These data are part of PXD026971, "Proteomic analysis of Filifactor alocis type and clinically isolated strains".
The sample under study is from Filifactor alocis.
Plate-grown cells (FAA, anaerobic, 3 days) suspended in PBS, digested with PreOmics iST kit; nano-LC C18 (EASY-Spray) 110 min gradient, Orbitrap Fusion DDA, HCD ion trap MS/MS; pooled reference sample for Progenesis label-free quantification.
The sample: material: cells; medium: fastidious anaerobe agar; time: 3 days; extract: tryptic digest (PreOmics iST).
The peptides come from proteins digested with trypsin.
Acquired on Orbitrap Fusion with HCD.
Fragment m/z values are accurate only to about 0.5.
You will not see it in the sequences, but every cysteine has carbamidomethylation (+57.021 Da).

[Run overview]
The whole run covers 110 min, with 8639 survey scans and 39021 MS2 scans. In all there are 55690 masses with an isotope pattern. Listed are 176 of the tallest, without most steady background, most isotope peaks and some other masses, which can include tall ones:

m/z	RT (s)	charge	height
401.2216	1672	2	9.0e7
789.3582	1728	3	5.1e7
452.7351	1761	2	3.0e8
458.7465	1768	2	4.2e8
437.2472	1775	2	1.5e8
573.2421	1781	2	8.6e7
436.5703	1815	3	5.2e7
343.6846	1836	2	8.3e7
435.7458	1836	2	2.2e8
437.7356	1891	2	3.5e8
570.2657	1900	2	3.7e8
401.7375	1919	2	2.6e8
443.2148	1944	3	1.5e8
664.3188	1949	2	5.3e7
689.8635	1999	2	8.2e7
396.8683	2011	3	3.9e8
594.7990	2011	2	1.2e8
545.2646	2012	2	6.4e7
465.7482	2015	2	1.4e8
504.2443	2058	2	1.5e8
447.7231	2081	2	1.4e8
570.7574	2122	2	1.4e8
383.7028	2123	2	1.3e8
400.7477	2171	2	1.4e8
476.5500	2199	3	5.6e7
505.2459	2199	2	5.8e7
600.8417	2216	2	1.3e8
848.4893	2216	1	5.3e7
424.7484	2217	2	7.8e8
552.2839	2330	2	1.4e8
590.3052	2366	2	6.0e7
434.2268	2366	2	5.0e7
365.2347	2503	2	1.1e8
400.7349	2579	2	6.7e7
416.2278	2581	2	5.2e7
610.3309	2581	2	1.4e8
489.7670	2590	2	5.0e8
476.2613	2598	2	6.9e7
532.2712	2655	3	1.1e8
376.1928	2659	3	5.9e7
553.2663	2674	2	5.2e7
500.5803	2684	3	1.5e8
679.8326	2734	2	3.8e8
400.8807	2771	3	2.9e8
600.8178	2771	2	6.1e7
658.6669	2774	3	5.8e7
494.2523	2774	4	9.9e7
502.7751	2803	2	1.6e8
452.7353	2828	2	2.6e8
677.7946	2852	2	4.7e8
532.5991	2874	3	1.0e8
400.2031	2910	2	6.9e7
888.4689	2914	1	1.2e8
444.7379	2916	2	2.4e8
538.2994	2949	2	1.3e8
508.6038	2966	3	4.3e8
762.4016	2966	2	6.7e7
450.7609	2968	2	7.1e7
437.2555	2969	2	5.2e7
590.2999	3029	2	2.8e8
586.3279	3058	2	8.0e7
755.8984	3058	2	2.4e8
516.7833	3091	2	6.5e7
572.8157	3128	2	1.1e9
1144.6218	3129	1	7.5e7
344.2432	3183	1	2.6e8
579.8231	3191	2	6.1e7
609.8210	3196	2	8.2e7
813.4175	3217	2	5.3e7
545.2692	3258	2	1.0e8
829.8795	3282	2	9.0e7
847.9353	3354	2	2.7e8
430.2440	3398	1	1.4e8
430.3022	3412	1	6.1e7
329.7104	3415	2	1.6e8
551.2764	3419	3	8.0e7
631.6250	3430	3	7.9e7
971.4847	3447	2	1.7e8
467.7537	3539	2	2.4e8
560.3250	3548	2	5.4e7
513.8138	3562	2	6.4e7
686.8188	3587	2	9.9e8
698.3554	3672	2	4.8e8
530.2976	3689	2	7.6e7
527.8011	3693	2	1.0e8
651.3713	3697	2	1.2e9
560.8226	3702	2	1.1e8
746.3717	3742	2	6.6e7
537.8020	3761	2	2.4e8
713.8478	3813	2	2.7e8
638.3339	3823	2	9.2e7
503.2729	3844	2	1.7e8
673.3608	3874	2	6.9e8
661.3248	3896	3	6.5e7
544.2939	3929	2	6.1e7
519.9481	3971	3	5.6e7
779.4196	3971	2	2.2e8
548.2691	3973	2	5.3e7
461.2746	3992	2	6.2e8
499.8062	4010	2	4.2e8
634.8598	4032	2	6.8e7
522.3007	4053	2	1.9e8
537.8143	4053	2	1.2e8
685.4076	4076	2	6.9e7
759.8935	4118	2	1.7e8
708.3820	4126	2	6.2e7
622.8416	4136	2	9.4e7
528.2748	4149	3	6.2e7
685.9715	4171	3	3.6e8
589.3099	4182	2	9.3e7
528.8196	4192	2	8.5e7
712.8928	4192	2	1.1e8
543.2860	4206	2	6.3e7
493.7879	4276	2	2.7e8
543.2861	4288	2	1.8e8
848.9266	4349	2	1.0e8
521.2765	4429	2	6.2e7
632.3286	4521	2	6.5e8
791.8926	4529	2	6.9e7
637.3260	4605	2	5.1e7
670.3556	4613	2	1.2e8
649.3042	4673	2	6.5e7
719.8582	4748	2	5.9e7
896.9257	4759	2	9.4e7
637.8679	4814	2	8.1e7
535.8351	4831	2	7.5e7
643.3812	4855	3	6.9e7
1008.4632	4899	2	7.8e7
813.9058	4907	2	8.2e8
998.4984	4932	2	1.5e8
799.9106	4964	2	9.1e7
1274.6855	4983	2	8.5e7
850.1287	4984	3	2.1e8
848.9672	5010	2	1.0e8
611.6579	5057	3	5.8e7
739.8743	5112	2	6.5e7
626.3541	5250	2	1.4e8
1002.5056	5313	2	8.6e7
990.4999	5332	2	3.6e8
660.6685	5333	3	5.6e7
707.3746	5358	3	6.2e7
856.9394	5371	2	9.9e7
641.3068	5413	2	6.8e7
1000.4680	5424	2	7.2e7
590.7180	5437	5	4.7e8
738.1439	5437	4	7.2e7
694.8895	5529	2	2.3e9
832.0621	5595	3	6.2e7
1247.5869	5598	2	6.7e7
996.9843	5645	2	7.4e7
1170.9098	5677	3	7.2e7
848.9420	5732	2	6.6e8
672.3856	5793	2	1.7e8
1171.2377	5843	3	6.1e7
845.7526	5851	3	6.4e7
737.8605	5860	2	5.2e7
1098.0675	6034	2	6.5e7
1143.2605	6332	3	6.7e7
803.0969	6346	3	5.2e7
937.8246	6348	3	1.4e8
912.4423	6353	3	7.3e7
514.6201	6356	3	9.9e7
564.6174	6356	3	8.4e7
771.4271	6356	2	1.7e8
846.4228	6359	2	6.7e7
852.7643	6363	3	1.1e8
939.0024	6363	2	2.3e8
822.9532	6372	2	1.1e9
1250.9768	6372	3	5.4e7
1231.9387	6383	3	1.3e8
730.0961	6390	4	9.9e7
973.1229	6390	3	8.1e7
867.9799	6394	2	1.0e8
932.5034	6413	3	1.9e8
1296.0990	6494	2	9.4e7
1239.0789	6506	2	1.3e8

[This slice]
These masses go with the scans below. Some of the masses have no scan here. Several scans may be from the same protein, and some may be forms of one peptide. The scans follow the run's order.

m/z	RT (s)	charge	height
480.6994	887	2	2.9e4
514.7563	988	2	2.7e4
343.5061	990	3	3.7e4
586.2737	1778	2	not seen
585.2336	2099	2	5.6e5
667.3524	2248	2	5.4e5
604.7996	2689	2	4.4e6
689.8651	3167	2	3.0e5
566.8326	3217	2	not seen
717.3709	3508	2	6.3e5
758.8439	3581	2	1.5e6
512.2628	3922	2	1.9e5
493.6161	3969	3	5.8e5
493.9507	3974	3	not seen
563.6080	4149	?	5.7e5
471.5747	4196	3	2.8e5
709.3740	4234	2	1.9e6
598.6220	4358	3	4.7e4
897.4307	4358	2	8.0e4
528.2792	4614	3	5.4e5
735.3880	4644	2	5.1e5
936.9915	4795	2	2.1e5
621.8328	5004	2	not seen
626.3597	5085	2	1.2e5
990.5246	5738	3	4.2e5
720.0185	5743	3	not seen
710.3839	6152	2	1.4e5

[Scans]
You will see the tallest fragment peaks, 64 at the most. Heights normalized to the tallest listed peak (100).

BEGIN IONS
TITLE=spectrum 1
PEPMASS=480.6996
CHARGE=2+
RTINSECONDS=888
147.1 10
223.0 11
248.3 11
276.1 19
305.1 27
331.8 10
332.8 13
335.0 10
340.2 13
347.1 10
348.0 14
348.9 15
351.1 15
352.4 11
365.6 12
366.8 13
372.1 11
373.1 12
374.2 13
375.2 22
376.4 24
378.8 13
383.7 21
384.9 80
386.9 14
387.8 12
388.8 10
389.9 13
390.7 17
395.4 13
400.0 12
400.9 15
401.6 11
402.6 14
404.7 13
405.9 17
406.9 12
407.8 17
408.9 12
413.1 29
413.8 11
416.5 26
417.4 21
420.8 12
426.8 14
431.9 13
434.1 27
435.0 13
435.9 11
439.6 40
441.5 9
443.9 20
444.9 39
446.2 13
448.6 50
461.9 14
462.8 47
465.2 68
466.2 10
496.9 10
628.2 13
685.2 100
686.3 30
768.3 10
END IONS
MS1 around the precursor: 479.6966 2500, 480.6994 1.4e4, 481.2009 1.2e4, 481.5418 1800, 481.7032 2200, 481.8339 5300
Peaks accounted for: {"147.1": "y1", "305.1": "y3", "465.2": "y4", "628.2": "y5", "685.2": "y6", "276.1": "b3", "466.2": "y4 M+1", "686.3": "y6 M+1"}
Interpretation: AGM(+15.99)GYCGTK (0.99)
From: Inosine-5'-monophosphate dehydrogenase (guaB, D6GQT6)

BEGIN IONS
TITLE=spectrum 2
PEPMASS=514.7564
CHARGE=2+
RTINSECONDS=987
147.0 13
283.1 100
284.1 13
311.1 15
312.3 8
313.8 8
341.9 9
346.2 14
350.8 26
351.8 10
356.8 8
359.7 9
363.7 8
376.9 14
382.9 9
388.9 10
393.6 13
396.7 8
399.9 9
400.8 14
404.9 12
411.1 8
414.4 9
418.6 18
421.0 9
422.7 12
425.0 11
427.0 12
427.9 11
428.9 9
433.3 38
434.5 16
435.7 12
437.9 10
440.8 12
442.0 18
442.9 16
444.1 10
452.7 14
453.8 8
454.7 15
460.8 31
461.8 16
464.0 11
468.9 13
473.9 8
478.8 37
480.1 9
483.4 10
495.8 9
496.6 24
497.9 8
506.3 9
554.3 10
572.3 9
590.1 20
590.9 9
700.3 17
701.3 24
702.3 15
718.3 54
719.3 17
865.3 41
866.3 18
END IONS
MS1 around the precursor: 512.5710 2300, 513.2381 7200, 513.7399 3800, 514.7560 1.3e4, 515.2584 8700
Peaks accounted for: {"147.0": "y1", "346.2": "y3", "460.8": "y4", "590.1": "y5", "718.3": "y6", "865.3": "y7", "433.3": "y7++", "311.1": "b2", "421.0": "b3-H2O", "283.1": "a2", "411.1": "a3", "719.3": "y6 M+1", "866.3": "y7 M+1"}
Interpretation: YFQEDAKK (0.95)
From: Inosine-5'-monophosphate dehydrogenase (guaB, D6GQT6)

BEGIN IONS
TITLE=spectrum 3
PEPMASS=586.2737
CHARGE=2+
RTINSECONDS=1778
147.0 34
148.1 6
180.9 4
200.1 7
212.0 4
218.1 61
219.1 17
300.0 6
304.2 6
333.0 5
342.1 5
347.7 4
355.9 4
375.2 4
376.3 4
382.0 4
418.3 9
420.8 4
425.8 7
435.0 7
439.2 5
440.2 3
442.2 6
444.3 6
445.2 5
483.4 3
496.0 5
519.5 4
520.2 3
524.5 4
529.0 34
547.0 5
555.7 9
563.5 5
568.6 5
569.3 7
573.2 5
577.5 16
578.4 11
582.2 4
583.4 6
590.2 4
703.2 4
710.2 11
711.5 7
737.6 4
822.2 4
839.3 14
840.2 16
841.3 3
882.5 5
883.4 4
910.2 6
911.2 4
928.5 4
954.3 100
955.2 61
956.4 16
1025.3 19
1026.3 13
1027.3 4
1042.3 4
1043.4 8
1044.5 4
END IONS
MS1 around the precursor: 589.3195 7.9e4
Peaks accounted for: {"147.0": "y1", "218.1": "y2", "333.0": "y3", "590.2": "y5", "529.0": "y8++", "582.2": "b4", "710.2": "b5", "839.3": "b6", "954.3": "b7", "1025.3": "b8", "200.1": "y2-H2O", "573.2": "y5-NH3", "955.2": "b7 M+1", "1026.3": "b8 M+1"}
Interpretation: DRYFQEDAK (0.99)
From: Inosine-5'-monophosphate dehydrogenase (guaB, D6GQT6)

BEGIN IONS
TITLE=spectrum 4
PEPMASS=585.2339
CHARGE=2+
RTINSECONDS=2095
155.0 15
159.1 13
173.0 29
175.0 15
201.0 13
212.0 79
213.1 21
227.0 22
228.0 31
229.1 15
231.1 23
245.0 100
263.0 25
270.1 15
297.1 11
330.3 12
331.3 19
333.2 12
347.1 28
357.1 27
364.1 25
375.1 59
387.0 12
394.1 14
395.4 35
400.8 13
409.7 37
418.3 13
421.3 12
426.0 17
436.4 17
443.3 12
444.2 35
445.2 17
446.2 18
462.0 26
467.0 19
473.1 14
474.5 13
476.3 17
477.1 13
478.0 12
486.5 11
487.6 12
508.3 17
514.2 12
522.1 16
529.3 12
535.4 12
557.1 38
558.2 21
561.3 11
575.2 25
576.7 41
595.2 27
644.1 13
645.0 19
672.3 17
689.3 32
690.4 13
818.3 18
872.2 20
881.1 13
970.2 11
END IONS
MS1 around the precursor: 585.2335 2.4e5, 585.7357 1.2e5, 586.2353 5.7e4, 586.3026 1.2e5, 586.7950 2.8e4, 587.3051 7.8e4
Peaks accounted for: {"263.0": "y2", "364.1": "y3", "421.3": "y4", "508.3": "y5", "595.2": "y6", "872.2": "y8", "201.0": "b2", "575.2": "b5", "245.0": "y2-H2O", "394.1": "b4-H2O", "557.1": "b5-H2O", "173.0": "a2", "270.1": "a3"}
Interpretation: EAPNYSSGTED (0.98)
From: Inosine-5'-monophosphate dehydrogenase (guaB, D6GQT6)

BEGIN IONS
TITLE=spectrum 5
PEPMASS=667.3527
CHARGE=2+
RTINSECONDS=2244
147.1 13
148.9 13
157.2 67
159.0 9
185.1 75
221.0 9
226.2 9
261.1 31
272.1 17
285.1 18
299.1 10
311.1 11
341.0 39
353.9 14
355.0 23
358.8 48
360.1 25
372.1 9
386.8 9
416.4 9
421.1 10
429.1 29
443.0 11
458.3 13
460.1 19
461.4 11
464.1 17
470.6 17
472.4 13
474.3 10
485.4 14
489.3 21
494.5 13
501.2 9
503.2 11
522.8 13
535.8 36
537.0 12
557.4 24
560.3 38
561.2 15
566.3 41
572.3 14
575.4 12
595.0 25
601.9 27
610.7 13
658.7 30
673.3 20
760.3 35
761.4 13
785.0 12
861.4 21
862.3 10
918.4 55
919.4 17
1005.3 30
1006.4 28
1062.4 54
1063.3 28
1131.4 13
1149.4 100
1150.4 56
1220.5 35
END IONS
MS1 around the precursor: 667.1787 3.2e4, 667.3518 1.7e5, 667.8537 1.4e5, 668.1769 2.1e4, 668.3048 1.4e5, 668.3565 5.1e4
Peaks accounted for: {"147.1": "y1", "261.1": "y2", "489.3": "y4", "560.3": "y5", "673.3": "y6", "760.3": "y7", "861.4": "y8", "918.4": "y9", "1005.3": "y10", "503.2": "y10++", "1062.4": "y11", "1149.4": "y12", "575.4": "y12++", "1220.5": "y13", "185.1": "b2", "272.1": "b3", "1131.4": "y12-H2O", "311.1": "b4-H2O", "157.2": "a2", "561.2": "y5 M+1", "761.4": "y7 M+1", "862.3": "y8 M+1", "919.4": "y9 M+1", "1063.3": "y11 M+1", "1150.4": "y12 M+1"}
Interpretation: IASGSGTSIAEVNK (0.99)
From: Signal recognition particle protein (ffh, D6GQ41)

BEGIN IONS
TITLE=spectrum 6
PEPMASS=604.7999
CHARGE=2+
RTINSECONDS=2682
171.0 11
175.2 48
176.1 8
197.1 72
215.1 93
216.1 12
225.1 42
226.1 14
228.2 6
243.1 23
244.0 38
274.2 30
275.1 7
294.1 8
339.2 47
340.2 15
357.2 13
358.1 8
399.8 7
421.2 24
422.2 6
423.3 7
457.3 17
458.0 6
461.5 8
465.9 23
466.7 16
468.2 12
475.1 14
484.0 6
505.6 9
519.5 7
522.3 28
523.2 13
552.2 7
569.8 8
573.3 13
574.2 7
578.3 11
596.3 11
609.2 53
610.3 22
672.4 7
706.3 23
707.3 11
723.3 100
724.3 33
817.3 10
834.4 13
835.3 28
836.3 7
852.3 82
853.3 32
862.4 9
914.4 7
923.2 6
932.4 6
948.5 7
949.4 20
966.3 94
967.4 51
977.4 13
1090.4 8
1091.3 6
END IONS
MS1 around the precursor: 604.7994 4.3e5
Peaks accounted for: {"175.2": "y1", "274.2": "y2", "421.2": "y3", "522.3": "y4", "609.2": "y5", "723.3": "y6", "852.3": "y7", "966.3": "y8", "243.1": "b2", "357.2": "b3", "706.3": "y6-NH3", "834.4": "y7-H2O", "835.3": "y7-NH3", "948.5": "y8-H2O", "949.4": "y8-NH3", "225.1": "b2-H2O", "339.2": "b3-H2O", "468.2": "b4-H2O", "215.1": "a2", "422.2": "y3 M+1", "523.2": "y4 M+1", "610.3": "y5 M+1", "707.3": "y6-NH3 M+1", "724.3": "y6 M+1", "836.3": "y7-NH3 M+1", "853.3": "y7 M+1", "967.4": "y8 M+1"}
Interpretation: ELNENSTFVR (0.99)
From: Inosine-5'-monophosphate dehydrogenase (guaB, D6GQT6)

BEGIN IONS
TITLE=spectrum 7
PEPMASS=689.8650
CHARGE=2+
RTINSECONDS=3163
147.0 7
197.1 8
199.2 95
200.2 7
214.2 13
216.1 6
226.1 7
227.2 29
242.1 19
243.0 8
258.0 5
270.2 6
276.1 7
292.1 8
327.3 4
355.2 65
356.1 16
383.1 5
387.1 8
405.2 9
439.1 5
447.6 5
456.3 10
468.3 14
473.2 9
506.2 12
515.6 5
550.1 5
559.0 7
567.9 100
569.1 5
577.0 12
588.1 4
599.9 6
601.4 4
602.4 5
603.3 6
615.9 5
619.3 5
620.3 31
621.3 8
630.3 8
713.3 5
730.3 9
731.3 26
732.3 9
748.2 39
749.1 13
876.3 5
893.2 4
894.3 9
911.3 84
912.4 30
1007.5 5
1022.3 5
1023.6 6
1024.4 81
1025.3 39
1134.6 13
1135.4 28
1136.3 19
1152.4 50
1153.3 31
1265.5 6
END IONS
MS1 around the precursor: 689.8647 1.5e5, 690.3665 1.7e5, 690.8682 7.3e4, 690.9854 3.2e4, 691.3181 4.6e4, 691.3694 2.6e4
Peaks accounted for: {"147.0": "y1", "276.1": "y2", "405.2": "y3", "506.2": "y4", "620.3": "y5", "748.2": "y6", "911.3": "y7", "456.3": "y7++", "1024.4": "y8", "1152.4": "y9", "577.0": "y9++", "1265.5": "y10", "227.2": "b2", "355.2": "b3", "468.3": "b4", "258.0": "y2-H2O", "387.1": "y3-H2O", "602.4": "y5-H2O", "730.3": "y6-H2O", "731.3": "y6-NH3", "894.3": "y7-NH3", "1007.5": "y8-NH3", "1135.4": "y9-NH3", "567.9": "y9-H2O++", "199.2": "a2", "327.3": "a3", "356.1": "b3 M+1", "621.3": "y5 M+1", "732.3": "y6-NH3 M+1", "749.1": "y6 M+1", "912.4": "y7 M+1", "1025.3": "y8 M+1", "1136.3": "y9-NH3 M+1", "1153.3": "y9 M+1"}
Interpretation: LIQLYQNTEEK (0.99)
From: Uncharacterized protein (HMPREF0389_01260, D6GT23)

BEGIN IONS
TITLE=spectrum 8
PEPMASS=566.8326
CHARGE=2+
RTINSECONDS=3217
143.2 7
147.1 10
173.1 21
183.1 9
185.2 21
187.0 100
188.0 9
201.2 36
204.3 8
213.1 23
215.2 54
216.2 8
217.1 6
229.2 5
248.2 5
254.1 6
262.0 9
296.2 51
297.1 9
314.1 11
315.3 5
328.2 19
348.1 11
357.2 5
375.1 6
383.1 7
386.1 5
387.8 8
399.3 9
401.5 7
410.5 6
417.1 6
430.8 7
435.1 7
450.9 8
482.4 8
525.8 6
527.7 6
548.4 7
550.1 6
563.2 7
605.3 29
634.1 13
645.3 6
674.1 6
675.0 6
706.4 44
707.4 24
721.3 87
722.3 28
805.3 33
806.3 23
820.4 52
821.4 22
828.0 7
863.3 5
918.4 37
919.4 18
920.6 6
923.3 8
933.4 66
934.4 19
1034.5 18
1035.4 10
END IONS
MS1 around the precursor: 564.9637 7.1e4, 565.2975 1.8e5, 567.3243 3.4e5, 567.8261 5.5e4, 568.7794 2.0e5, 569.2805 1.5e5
Peaks accounted for: {"147.1": "y1", "348.1": "y4", "435.1": "y5", "548.4": "y6", "605.3": "y7", "706.4": "y8", "805.3": "y9", "918.4": "y10", "215.2": "b2", "328.2": "b3", "417.1": "y5-H2O", "450.9": "y10-H2O++", "187.0": "a2", "399.3": "a4", "707.4": "y8 M+1", "919.4": "y10 M+1"}
Interpretation: TIIVTGLSGSGK (0.99)
From: Uncharacterized protein (HMPREF0389_01260, D6GT23)

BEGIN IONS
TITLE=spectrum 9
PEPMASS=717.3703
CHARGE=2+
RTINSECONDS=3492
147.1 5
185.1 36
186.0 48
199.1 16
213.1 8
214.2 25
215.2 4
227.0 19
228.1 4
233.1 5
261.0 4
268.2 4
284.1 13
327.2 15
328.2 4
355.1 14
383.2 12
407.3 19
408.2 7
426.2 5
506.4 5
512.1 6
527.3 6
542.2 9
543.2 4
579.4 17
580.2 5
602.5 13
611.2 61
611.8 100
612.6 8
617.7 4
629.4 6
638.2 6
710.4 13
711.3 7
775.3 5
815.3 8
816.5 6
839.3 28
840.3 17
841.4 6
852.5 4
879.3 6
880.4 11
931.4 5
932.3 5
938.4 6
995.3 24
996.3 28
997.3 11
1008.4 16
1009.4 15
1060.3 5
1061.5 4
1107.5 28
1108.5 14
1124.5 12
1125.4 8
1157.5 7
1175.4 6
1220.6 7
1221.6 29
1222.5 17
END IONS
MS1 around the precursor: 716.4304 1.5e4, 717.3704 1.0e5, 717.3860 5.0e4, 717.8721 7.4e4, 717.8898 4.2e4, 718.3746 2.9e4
Peaks accounted for: {"147.1": "y1", "407.3": "y3", "506.4": "y4", "710.4": "y6", "839.3": "y7", "938.4": "y8", "995.3": "y9", "1221.6": "y11", "611.8": "y11++", "213.1": "b2", "1107.5": "y10-NH3", "602.5": "y11-H2O++", "185.1": "a2", "1124.5": "y10 or b11", "408.2": "y3 M+1", "711.3": "y6 M+1", "840.3": "y7 M+1", "1108.5": "y10-NH3 M+1", "1222.5": "y11 M+1"}
Interpretation: LVPEGVEGM(+15.99)VPYK (0.99)
From: Inosine-5'-monophosphate dehydrogenase (guaB, D6GQT6)

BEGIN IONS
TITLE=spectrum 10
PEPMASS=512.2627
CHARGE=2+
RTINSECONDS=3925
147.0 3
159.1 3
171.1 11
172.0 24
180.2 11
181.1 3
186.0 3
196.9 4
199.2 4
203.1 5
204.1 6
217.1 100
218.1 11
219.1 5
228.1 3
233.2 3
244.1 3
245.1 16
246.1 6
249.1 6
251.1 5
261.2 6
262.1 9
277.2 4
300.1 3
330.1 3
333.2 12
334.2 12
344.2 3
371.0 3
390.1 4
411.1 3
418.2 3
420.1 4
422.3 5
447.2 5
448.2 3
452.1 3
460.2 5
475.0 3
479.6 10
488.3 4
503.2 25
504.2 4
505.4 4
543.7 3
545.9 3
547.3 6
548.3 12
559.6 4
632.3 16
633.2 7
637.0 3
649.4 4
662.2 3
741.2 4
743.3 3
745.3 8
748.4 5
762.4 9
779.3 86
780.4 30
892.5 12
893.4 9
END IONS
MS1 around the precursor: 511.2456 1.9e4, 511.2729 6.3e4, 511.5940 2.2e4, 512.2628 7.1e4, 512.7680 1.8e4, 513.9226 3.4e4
Peaks accounted for: {"147.0": "y1", "262.1": "y2", "333.2": "y3", "632.3": "y6", "779.3": "y7", "892.5": "y8", "245.1": "b2", "762.4": "b7", "244.1": "y2-H2O", "217.1": "a2", "633.2": "y6 M+1", "780.4": "y7 M+1", "893.4": "y8 M+1"}
Interpretation: MIFEGLADK (0.98)
From: Signal recognition particle protein (ffh, D6GQ41)

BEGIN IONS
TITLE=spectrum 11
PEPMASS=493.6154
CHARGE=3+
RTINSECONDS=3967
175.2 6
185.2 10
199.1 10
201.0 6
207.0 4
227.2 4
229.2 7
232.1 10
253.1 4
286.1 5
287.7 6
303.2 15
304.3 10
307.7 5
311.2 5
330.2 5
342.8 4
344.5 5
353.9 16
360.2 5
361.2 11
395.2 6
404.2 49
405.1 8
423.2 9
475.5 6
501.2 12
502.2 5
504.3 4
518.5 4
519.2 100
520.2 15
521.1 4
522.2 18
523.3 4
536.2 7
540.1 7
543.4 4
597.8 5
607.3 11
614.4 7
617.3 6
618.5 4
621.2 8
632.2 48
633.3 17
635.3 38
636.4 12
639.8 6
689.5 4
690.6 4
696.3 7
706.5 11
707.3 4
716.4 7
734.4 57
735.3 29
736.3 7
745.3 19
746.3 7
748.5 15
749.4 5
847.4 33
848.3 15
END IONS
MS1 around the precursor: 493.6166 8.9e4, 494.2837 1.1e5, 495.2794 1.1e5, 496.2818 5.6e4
Peaks accounted for: {"175.2": "y1", "232.1": "y2", "303.2": "y3", "404.2": "y4", "519.2": "y5", "632.2": "y6", "745.3": "y7", "522.2": "b5", "635.3": "b6", "734.4": "b7", "847.4": "b8", "286.1": "y3-NH3", "501.2": "y5-H2O", "614.4": "y6-H2O", "504.3": "b5-H2O", "617.3": "b6-H2O", "716.4": "b7-H2O", "185.2": "a2", "607.3": "a6", "423.2": "y8++ or y12+++", "405.1": "y4 M+1", "520.2": "y5 M+1", "523.3": "b5 M+1", "633.3": "y6 M+1", "636.4": "b6 M+1", "735.3": "b7 M+1", "746.3": "y7 M+1", "848.3": "b8 M+1"}
Interpretation: VLGHDLVLIDTAGR (0.99)
From: Signal recognition particle protein (ffh, D6GQ41)

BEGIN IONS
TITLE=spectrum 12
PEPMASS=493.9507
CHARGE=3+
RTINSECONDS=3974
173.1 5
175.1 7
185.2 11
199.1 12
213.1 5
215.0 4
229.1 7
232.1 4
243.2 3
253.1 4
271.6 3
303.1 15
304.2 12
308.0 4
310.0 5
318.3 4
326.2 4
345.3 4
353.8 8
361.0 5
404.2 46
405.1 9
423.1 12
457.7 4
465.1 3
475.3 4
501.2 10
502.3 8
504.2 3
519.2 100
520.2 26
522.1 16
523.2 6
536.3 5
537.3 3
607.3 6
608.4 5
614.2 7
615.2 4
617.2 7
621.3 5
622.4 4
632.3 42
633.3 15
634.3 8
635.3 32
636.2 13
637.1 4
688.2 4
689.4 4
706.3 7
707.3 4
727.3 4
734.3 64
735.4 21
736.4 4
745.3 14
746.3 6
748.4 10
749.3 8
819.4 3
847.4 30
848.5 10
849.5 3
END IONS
Peaks accounted for: {"175.1": "y1", "232.1": "y2", "303.1": "y3", "404.2": "y4", "519.2": "y5", "632.3": "y6", "745.3": "y7", "213.1": "b2", "522.1": "b5", "635.3": "b6", "734.3": "b7", "847.4": "b8", "215.0": "y2-NH3", "501.2": "y5-H2O", "504.2": "b5-H2O", "617.2": "b6-H2O", "185.2": "a2", "423.1": "y12+++ or y8++", "405.1": "y4 M+1", "520.2": "y5 M+1", "523.2": "b5 M+1", "633.3": "y6 M+1", "636.2": "b6 M+1", "735.4": "b7 M+1", "746.3": "y7 M+1", "848.5": "b8 M+1"}
Interpretation: VLGHDLVLIDTAGR isolated at M+1 (0.99)
From: Signal recognition particle protein (ffh, D6GQ41)

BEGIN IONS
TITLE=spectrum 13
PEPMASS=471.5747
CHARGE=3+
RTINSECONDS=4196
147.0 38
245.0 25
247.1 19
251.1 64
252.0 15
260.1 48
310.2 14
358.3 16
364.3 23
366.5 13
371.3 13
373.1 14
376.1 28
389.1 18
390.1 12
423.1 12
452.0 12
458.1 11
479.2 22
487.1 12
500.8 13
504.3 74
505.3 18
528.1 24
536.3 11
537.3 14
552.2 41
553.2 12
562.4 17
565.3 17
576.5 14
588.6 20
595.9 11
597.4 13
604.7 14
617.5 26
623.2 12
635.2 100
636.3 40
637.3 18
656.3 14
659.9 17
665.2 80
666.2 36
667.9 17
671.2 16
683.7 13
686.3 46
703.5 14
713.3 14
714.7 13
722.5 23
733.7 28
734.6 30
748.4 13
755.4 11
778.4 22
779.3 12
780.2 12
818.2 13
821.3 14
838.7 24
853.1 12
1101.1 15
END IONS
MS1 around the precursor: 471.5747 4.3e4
Peaks accounted for: {"147.0": "y1", "260.1": "y2", "389.1": "y3", "504.3": "y4", "635.2": "y5", "748.4": "y6", "251.1": "b2", "364.3": "b3", "479.2": "b4", "536.3": "b5", "665.2": "b6", "778.4": "b7", "505.3": "y4 M+1", "636.3": "y5 M+1", "666.2": "b6 M+1", "779.3": "b7 M+1"}
Interpretation: LHIDGELMDELK (0.99)
From: Signal recognition particle protein (ffh, D6GQ41)

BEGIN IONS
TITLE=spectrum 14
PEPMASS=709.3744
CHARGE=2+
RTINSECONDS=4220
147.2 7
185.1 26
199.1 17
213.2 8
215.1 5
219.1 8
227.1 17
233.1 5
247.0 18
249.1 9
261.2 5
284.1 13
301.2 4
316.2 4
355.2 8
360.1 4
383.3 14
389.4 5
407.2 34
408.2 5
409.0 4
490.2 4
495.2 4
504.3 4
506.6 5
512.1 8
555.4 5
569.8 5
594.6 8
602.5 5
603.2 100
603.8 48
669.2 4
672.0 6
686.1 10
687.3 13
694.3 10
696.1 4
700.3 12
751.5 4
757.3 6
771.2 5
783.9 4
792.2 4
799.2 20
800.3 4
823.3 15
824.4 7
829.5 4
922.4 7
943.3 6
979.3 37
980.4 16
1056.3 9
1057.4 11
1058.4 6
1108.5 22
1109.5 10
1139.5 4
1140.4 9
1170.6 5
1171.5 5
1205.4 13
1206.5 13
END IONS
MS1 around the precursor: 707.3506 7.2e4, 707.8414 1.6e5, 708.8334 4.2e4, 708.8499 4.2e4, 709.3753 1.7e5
Against scan 9, this peptide measures about 15.99 Da lighter. The peaks in common include scan 9's b2, y1 and y3. Shifted by that mass: that scan's y6 to 694.3, y7 to 823.3, y8 to 922.4, y9 to 979.3, y11 to 1205.4.
Peaks accounted for: {"147.2": "y1", "407.2": "y3", "694.3": "y6", "823.3": "y7", "922.4": "y8", "979.3": "y9", "490.2": "y9++", "1205.4": "y11", "603.2": "y11++", "213.2": "b2", "185.1": "a2", "1108.5": "y10 or b11", "700.3": "parent-H2O++", "408.2": "y3 M+1", "824.4": "y7 M+1", "980.4": "y9 M+1"}
Interpretation: LVPEGVEGMVPYK (0.99)
From: Inosine-5'-monophosphate dehydrogenase (guaB, D6GQT6)

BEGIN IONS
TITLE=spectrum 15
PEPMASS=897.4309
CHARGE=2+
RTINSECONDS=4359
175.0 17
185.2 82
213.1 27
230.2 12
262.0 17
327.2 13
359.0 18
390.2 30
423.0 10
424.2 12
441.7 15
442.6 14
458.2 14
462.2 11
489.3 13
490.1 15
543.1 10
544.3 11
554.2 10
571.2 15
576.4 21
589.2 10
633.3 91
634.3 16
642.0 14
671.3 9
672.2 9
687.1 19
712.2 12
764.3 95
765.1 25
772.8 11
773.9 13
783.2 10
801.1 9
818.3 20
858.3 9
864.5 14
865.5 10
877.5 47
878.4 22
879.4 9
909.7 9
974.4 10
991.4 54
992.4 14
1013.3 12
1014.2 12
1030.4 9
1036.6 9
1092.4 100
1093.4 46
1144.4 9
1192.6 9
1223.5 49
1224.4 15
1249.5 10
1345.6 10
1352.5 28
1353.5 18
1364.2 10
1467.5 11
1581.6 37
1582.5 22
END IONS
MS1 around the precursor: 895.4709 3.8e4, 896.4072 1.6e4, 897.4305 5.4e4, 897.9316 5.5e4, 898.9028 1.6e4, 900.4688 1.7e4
Peaks accounted for: {"175.0": "y1", "262.0": "y2", "390.2": "y3", "489.3": "y4", "576.4": "y5", "633.3": "y6", "764.3": "y7", "877.5": "y8", "991.4": "y9", "1092.4": "y10", "1223.5": "y11", "1352.5": "y12", "1467.5": "y13", "1581.6": "y14", "213.1": "b2", "327.2": "b3", "571.2": "b5", "1030.4": "b9", "974.4": "y9-NH3", "424.2": "b4-H2O", "554.2": "b5-NH3", "1013.3": "b9-NH3", "1144.4": "b10-NH3", "185.2": "a2", "543.1": "a5", "634.3": "y6 M+1", "878.4": "y8 M+1", "992.4": "y9 M+1", "1093.4": "y10 M+1", "1224.4": "y11 M+1", "1353.5": "y12 M+1", "1582.5": "y14 M+1"}
Interpretation: IVNDEMTNLMGSVQSR (0.99)
From: Signal recognition particle protein (ffh, D6GQ41)

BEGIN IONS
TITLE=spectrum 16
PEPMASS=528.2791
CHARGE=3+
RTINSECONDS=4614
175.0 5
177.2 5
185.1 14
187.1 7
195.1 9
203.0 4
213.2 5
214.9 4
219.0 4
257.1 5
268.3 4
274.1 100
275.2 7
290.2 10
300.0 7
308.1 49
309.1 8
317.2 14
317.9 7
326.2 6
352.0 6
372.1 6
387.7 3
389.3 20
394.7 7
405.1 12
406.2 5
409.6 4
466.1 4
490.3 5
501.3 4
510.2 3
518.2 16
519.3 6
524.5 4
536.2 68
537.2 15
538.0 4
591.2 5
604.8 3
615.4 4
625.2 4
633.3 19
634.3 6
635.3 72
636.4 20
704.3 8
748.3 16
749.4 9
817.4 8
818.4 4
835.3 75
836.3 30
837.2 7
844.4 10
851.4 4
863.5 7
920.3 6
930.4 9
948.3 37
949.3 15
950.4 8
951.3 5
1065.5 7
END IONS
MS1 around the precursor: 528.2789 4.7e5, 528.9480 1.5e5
Peaks accounted for: {"175.0": "y1", "274.1": "y2", "389.3": "y3", "536.2": "y4", "635.3": "y5", "748.3": "y6", "863.5": "y7", "1065.5": "y9", "308.1": "b3", "405.1": "b4", "203.0": "b4++", "518.2": "b5", "633.3": "b6", "317.2": "b6++", "835.3": "b8", "948.3": "b9", "257.1": "y2-NH3", "290.2": "b3-H2O", "817.4": "b8-H2O", "930.4": "b9-H2O", "195.1": "b2 or y3++", "519.3": "b5 M+1", "537.2": "y4 M+1", "634.3": "b6 M+1", "636.4": "y5 M+1", "749.4": "y6 M+1", "818.4": "b8-H2O M+1", "836.3": "b8 M+1", "949.3": "b9 M+1"}
Interpretation: HGIPIDSDLVFDVR (0.99)
From: Uncharacterized protein (HMPREF0389_01260, D6GT23)

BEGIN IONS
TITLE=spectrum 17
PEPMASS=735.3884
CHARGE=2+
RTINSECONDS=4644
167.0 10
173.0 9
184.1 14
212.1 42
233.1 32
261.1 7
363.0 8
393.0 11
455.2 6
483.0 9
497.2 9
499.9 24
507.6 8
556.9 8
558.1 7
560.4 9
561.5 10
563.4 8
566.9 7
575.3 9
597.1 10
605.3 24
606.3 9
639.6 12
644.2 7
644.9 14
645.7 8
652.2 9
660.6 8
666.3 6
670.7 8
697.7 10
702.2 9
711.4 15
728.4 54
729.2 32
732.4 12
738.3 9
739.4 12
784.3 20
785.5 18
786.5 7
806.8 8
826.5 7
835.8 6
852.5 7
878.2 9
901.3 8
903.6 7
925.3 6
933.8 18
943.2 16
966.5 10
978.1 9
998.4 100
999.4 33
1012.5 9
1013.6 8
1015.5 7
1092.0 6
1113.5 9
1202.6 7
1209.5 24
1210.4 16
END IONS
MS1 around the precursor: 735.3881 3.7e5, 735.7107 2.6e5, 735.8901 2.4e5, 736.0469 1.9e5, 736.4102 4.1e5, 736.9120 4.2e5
Peaks accounted for: {"575.3": "y5", "738.3": "y6", "901.3": "y7", "998.4": "y8", "499.9": "y8++", "556.9": "y9++", "1209.5": "y10", "605.3": "y10++", "261.1": "b2", "732.4": "b6", "455.2": "b4-NH3", "878.2": "b7-NH3", "233.1": "a2", "999.4": "y8 M+1"}
Interpretation: FLPNPYYVESLK (0.99)
From: Uncharacterized protein (HMPREF0389_01260, D6GT23)

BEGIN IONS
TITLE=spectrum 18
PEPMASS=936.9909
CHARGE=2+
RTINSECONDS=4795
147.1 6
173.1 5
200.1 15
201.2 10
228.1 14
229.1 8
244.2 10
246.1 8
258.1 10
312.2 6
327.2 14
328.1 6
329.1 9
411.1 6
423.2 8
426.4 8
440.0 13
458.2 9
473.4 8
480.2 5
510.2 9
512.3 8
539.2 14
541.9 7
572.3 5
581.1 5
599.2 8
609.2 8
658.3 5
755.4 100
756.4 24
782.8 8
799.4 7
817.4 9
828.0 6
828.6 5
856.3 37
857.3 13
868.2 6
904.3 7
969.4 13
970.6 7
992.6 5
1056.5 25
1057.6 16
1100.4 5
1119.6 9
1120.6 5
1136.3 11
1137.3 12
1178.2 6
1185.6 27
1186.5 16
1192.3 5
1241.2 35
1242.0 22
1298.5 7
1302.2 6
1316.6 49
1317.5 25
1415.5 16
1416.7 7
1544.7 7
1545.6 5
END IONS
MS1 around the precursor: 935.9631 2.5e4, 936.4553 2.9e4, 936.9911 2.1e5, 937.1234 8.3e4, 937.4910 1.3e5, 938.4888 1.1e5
Peaks accounted for: {"147.1": "y1", "246.1": "y2", "473.4": "y4", "658.3": "y6", "755.4": "y7", "856.3": "y8", "969.4": "y9", "1056.5": "y10", "1185.6": "y11", "1316.6": "y12", "1415.5": "y13", "1544.7": "y14", "258.1": "b3", "329.1": "b4", "458.2": "b5", "817.4": "b8", "904.3": "b9", "228.1": "y2-H2O", "327.2": "y3-H2O", "1298.5": "y12-H2O", "828.0": "y16-H2O++", "440.0": "b5-H2O", "539.2": "b6-H2O", "1100.4": "b11-H2O", "173.1": "a2", "756.4": "y7 M+1", "857.3": "y8 M+1", "970.6": "y9 M+1", "1057.6": "y10 M+1", "1186.5": "y11 M+1", "1317.5": "y12 M+1", "1416.7": "y13 M+1", "1545.6": "y14 M+1"}
Interpretation: SLGAEVMESLTPGQQVVK (0.99)
From: Signal recognition particle protein (ffh, D6GQ41)

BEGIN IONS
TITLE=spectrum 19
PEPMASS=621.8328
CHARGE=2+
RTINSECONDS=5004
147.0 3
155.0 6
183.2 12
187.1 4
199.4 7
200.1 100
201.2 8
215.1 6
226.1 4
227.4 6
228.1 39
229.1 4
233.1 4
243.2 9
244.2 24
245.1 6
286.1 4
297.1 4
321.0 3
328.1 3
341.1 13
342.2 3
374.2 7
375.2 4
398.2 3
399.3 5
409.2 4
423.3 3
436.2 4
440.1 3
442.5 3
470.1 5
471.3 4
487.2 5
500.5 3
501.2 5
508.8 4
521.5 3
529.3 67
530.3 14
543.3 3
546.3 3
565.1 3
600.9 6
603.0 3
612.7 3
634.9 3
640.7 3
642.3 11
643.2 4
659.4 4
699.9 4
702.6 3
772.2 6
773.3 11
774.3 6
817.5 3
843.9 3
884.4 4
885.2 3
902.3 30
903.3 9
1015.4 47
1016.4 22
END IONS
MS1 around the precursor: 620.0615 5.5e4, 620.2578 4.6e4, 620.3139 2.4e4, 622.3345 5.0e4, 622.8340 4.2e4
Peaks accounted for: {"147.0": "y1", "244.2": "y2", "529.3": "y5", "642.3": "y6", "773.3": "y7", "902.3": "y8", "1015.4": "y9", "228.1": "b2", "341.1": "b3", "470.1": "b4", "226.1": "y2-H2O", "884.4": "y8-H2O", "200.1": "a2", "530.3": "y5 M+1", "643.2": "y6 M+1", "774.3": "y7 M+1", "903.3": "y8 M+1", "1016.4": "y9 M+1"}
Interpretation: NIIEMIPGMPK (0.99)
From: Signal recognition particle protein (ffh, D6GQ41)

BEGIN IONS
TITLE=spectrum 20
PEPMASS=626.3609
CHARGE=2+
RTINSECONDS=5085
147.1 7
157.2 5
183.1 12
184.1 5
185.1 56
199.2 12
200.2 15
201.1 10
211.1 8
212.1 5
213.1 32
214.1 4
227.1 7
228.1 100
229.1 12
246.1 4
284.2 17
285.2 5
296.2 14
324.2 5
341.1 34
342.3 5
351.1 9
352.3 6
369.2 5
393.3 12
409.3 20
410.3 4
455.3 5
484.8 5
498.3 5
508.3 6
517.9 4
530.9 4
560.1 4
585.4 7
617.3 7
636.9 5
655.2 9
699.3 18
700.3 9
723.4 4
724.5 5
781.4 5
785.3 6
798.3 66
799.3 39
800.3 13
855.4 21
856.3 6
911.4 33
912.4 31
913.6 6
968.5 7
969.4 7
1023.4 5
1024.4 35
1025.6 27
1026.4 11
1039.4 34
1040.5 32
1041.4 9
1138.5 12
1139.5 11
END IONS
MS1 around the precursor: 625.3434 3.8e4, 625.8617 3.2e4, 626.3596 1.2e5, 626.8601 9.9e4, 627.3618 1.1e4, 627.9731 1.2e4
Peaks accounted for: {"147.1": "y1", "351.1": "y3", "498.3": "y4", "699.3": "y6", "798.3": "y7", "911.4": "y8", "1024.4": "y9", "1138.5": "y10", "228.1": "b2", "341.1": "b3", "284.2": "y5-H2O++", "781.4": "y7-NH3", "211.1": "b2-NH3", "324.2": "b3-NH3", "200.2": "a2", "617.3": "parent-H2O++", "700.3": "y6 M+1", "799.3": "y7 M+1", "1025.6": "y9 M+1"}
Interpretation: INLIVNSFGFK (0.99)
From: Uncharacterized protein (HMPREF0389_01260, D6GT23)

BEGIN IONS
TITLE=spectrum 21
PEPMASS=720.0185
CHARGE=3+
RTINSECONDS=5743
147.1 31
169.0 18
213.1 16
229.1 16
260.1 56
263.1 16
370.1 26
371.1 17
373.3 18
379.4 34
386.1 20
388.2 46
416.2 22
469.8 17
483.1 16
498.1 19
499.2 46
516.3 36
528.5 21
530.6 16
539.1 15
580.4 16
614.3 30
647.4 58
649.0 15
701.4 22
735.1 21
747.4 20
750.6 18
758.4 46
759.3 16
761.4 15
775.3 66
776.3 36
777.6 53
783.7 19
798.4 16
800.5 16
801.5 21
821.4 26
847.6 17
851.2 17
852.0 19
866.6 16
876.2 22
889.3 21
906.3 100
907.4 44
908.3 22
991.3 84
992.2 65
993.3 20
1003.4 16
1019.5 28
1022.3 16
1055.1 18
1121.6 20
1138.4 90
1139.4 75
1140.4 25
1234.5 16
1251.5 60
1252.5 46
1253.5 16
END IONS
Peaks accounted for: {"147.1": "y1", "260.1": "y2", "388.2": "y3", "516.3": "y4", "647.4": "y5", "775.3": "y6", "906.3": "y7", "1019.5": "y8", "386.1": "b3", "499.2": "b4", "614.3": "b5", "761.4": "b6", "991.3": "b8", "1138.4": "b9", "1251.5": "b10", "370.1": "y3-H2O", "889.3": "y7-NH3", "1234.5": "b10-NH3", "229.1": "a2", "876.2": "b7 or b14-H2O++", "776.3": "y6 M+1", "907.4": "y7 M+1", "992.2": "b8 M+1", "1139.4": "b9 M+1", "1252.5": "b10 M+1"}
Interpretation: KQELDFDDFLMQMQQIK isolated at M+1 (0.99)
From: Signal recognition particle protein (ffh, D6GQ41)

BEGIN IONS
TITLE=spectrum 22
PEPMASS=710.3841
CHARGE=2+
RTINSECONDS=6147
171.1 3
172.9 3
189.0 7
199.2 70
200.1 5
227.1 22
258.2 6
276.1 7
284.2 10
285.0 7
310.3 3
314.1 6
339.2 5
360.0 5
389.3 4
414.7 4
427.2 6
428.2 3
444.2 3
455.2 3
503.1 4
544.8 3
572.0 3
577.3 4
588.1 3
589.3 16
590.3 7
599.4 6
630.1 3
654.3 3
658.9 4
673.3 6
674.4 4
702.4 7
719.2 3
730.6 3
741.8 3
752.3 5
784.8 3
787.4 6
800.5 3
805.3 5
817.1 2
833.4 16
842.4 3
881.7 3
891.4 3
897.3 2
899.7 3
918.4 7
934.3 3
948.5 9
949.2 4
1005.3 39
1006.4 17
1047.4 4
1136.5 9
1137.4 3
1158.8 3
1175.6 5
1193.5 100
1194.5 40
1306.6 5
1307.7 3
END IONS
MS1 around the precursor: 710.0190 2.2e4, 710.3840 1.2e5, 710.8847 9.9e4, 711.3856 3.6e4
Peaks accounted for: {"276.1": "y2", "389.3": "y3", "589.3": "y5", "702.4": "y6", "833.4": "y7", "948.5": "y8", "1005.3": "y9", "1136.5": "y10", "1193.5": "y11", "1306.6": "y12", "227.1": "b2", "284.2": "b3", "918.4": "b9", "258.2": "y2-H2O", "199.2": "a2", "444.2": "a5", "590.3": "y5 M+1", "1006.4": "y9 M+1", "1137.4": "y10 M+1", "1194.5": "y11 M+1", "1307.7": "y12 M+1"}
Interpretation: ILGMGDMLSLIEK (0.99)
From: Signal recognition particle protein (ffh, D6GQ41)

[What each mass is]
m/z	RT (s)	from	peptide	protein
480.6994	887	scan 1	AGM(+15.99)GYCGTK	guaB
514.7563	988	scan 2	YFQEDAKK	guaB
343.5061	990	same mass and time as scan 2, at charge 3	YFQEDAKK	guaB
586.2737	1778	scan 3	DRYFQEDAK	guaB
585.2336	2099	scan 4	EAPNYSSGTED	guaB
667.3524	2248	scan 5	IASGSGTSIAEVNK	ffh
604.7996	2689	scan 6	ELNENSTFVR	guaB
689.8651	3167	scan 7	LIQLYQNTEEK	Uncharacterized protein (D6GT23)
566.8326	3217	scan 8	TIIVTGLSGSGK	Uncharacterized protein (D6GT23)
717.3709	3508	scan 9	LVPEGVEGM(+15.99)VPYK	guaB
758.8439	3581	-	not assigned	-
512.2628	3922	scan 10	MIFEGLADK	ffh
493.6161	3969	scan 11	VLGHDLVLIDTAGR	ffh
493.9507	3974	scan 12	VLGHDLVLIDTAGR isolated at M+1	ffh
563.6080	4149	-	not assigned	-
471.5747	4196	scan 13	LHIDGELMDELK	ffh
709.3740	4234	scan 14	LVPEGVEGMVPYK	guaB
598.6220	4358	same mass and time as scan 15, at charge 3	IVNDEMTNLMGSVQSR	ffh
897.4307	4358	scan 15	IVNDEMTNLMGSVQSR	ffh
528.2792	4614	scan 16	HGIPIDSDLVFDVR	Uncharacterized protein (D6GT23)
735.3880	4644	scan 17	FLPNPYYVESLK	Uncharacterized protein (D6GT23)
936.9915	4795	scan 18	SLGAEVMESLTPGQQVVK	ffh
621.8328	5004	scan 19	NIIEMIPGMPK	ffh
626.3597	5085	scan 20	INLIVNSFGFK	Uncharacterized protein (D6GT23)
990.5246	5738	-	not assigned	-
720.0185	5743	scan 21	KQELDFDDFLMQMQQIK isolated at M+1	ffh
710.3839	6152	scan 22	ILGMGDMLSLIEK	ffh

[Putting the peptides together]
- Scans 1, 2, 3, 4, 6, 9 and 14: 6 peptides of Inosine-5'-monophosphate dehydrogenase (guaB, D6GQT6). These scans cover residues 399-421, 437-445, 449-458 and 477-487 of its 487 residues.
- Scans 5, 10, 11, 12, 13, 15, 18, 19, 21 and 22: 9 peptides of Signal recognition particle protein (ffh, D6GQ41). These scans cover residues 1-9, 60-93, 181-206, 294-306, 325-341, 348-358 and 399-412 of its 451 residues.
- Scans 7, 8, 16, 17 and 20: 5 peptides of Uncharacterized protein (HMPREF0389_01260, D6GT23). These scans cover residues 3-14, 151-161 and 164-200 of its 286 residues.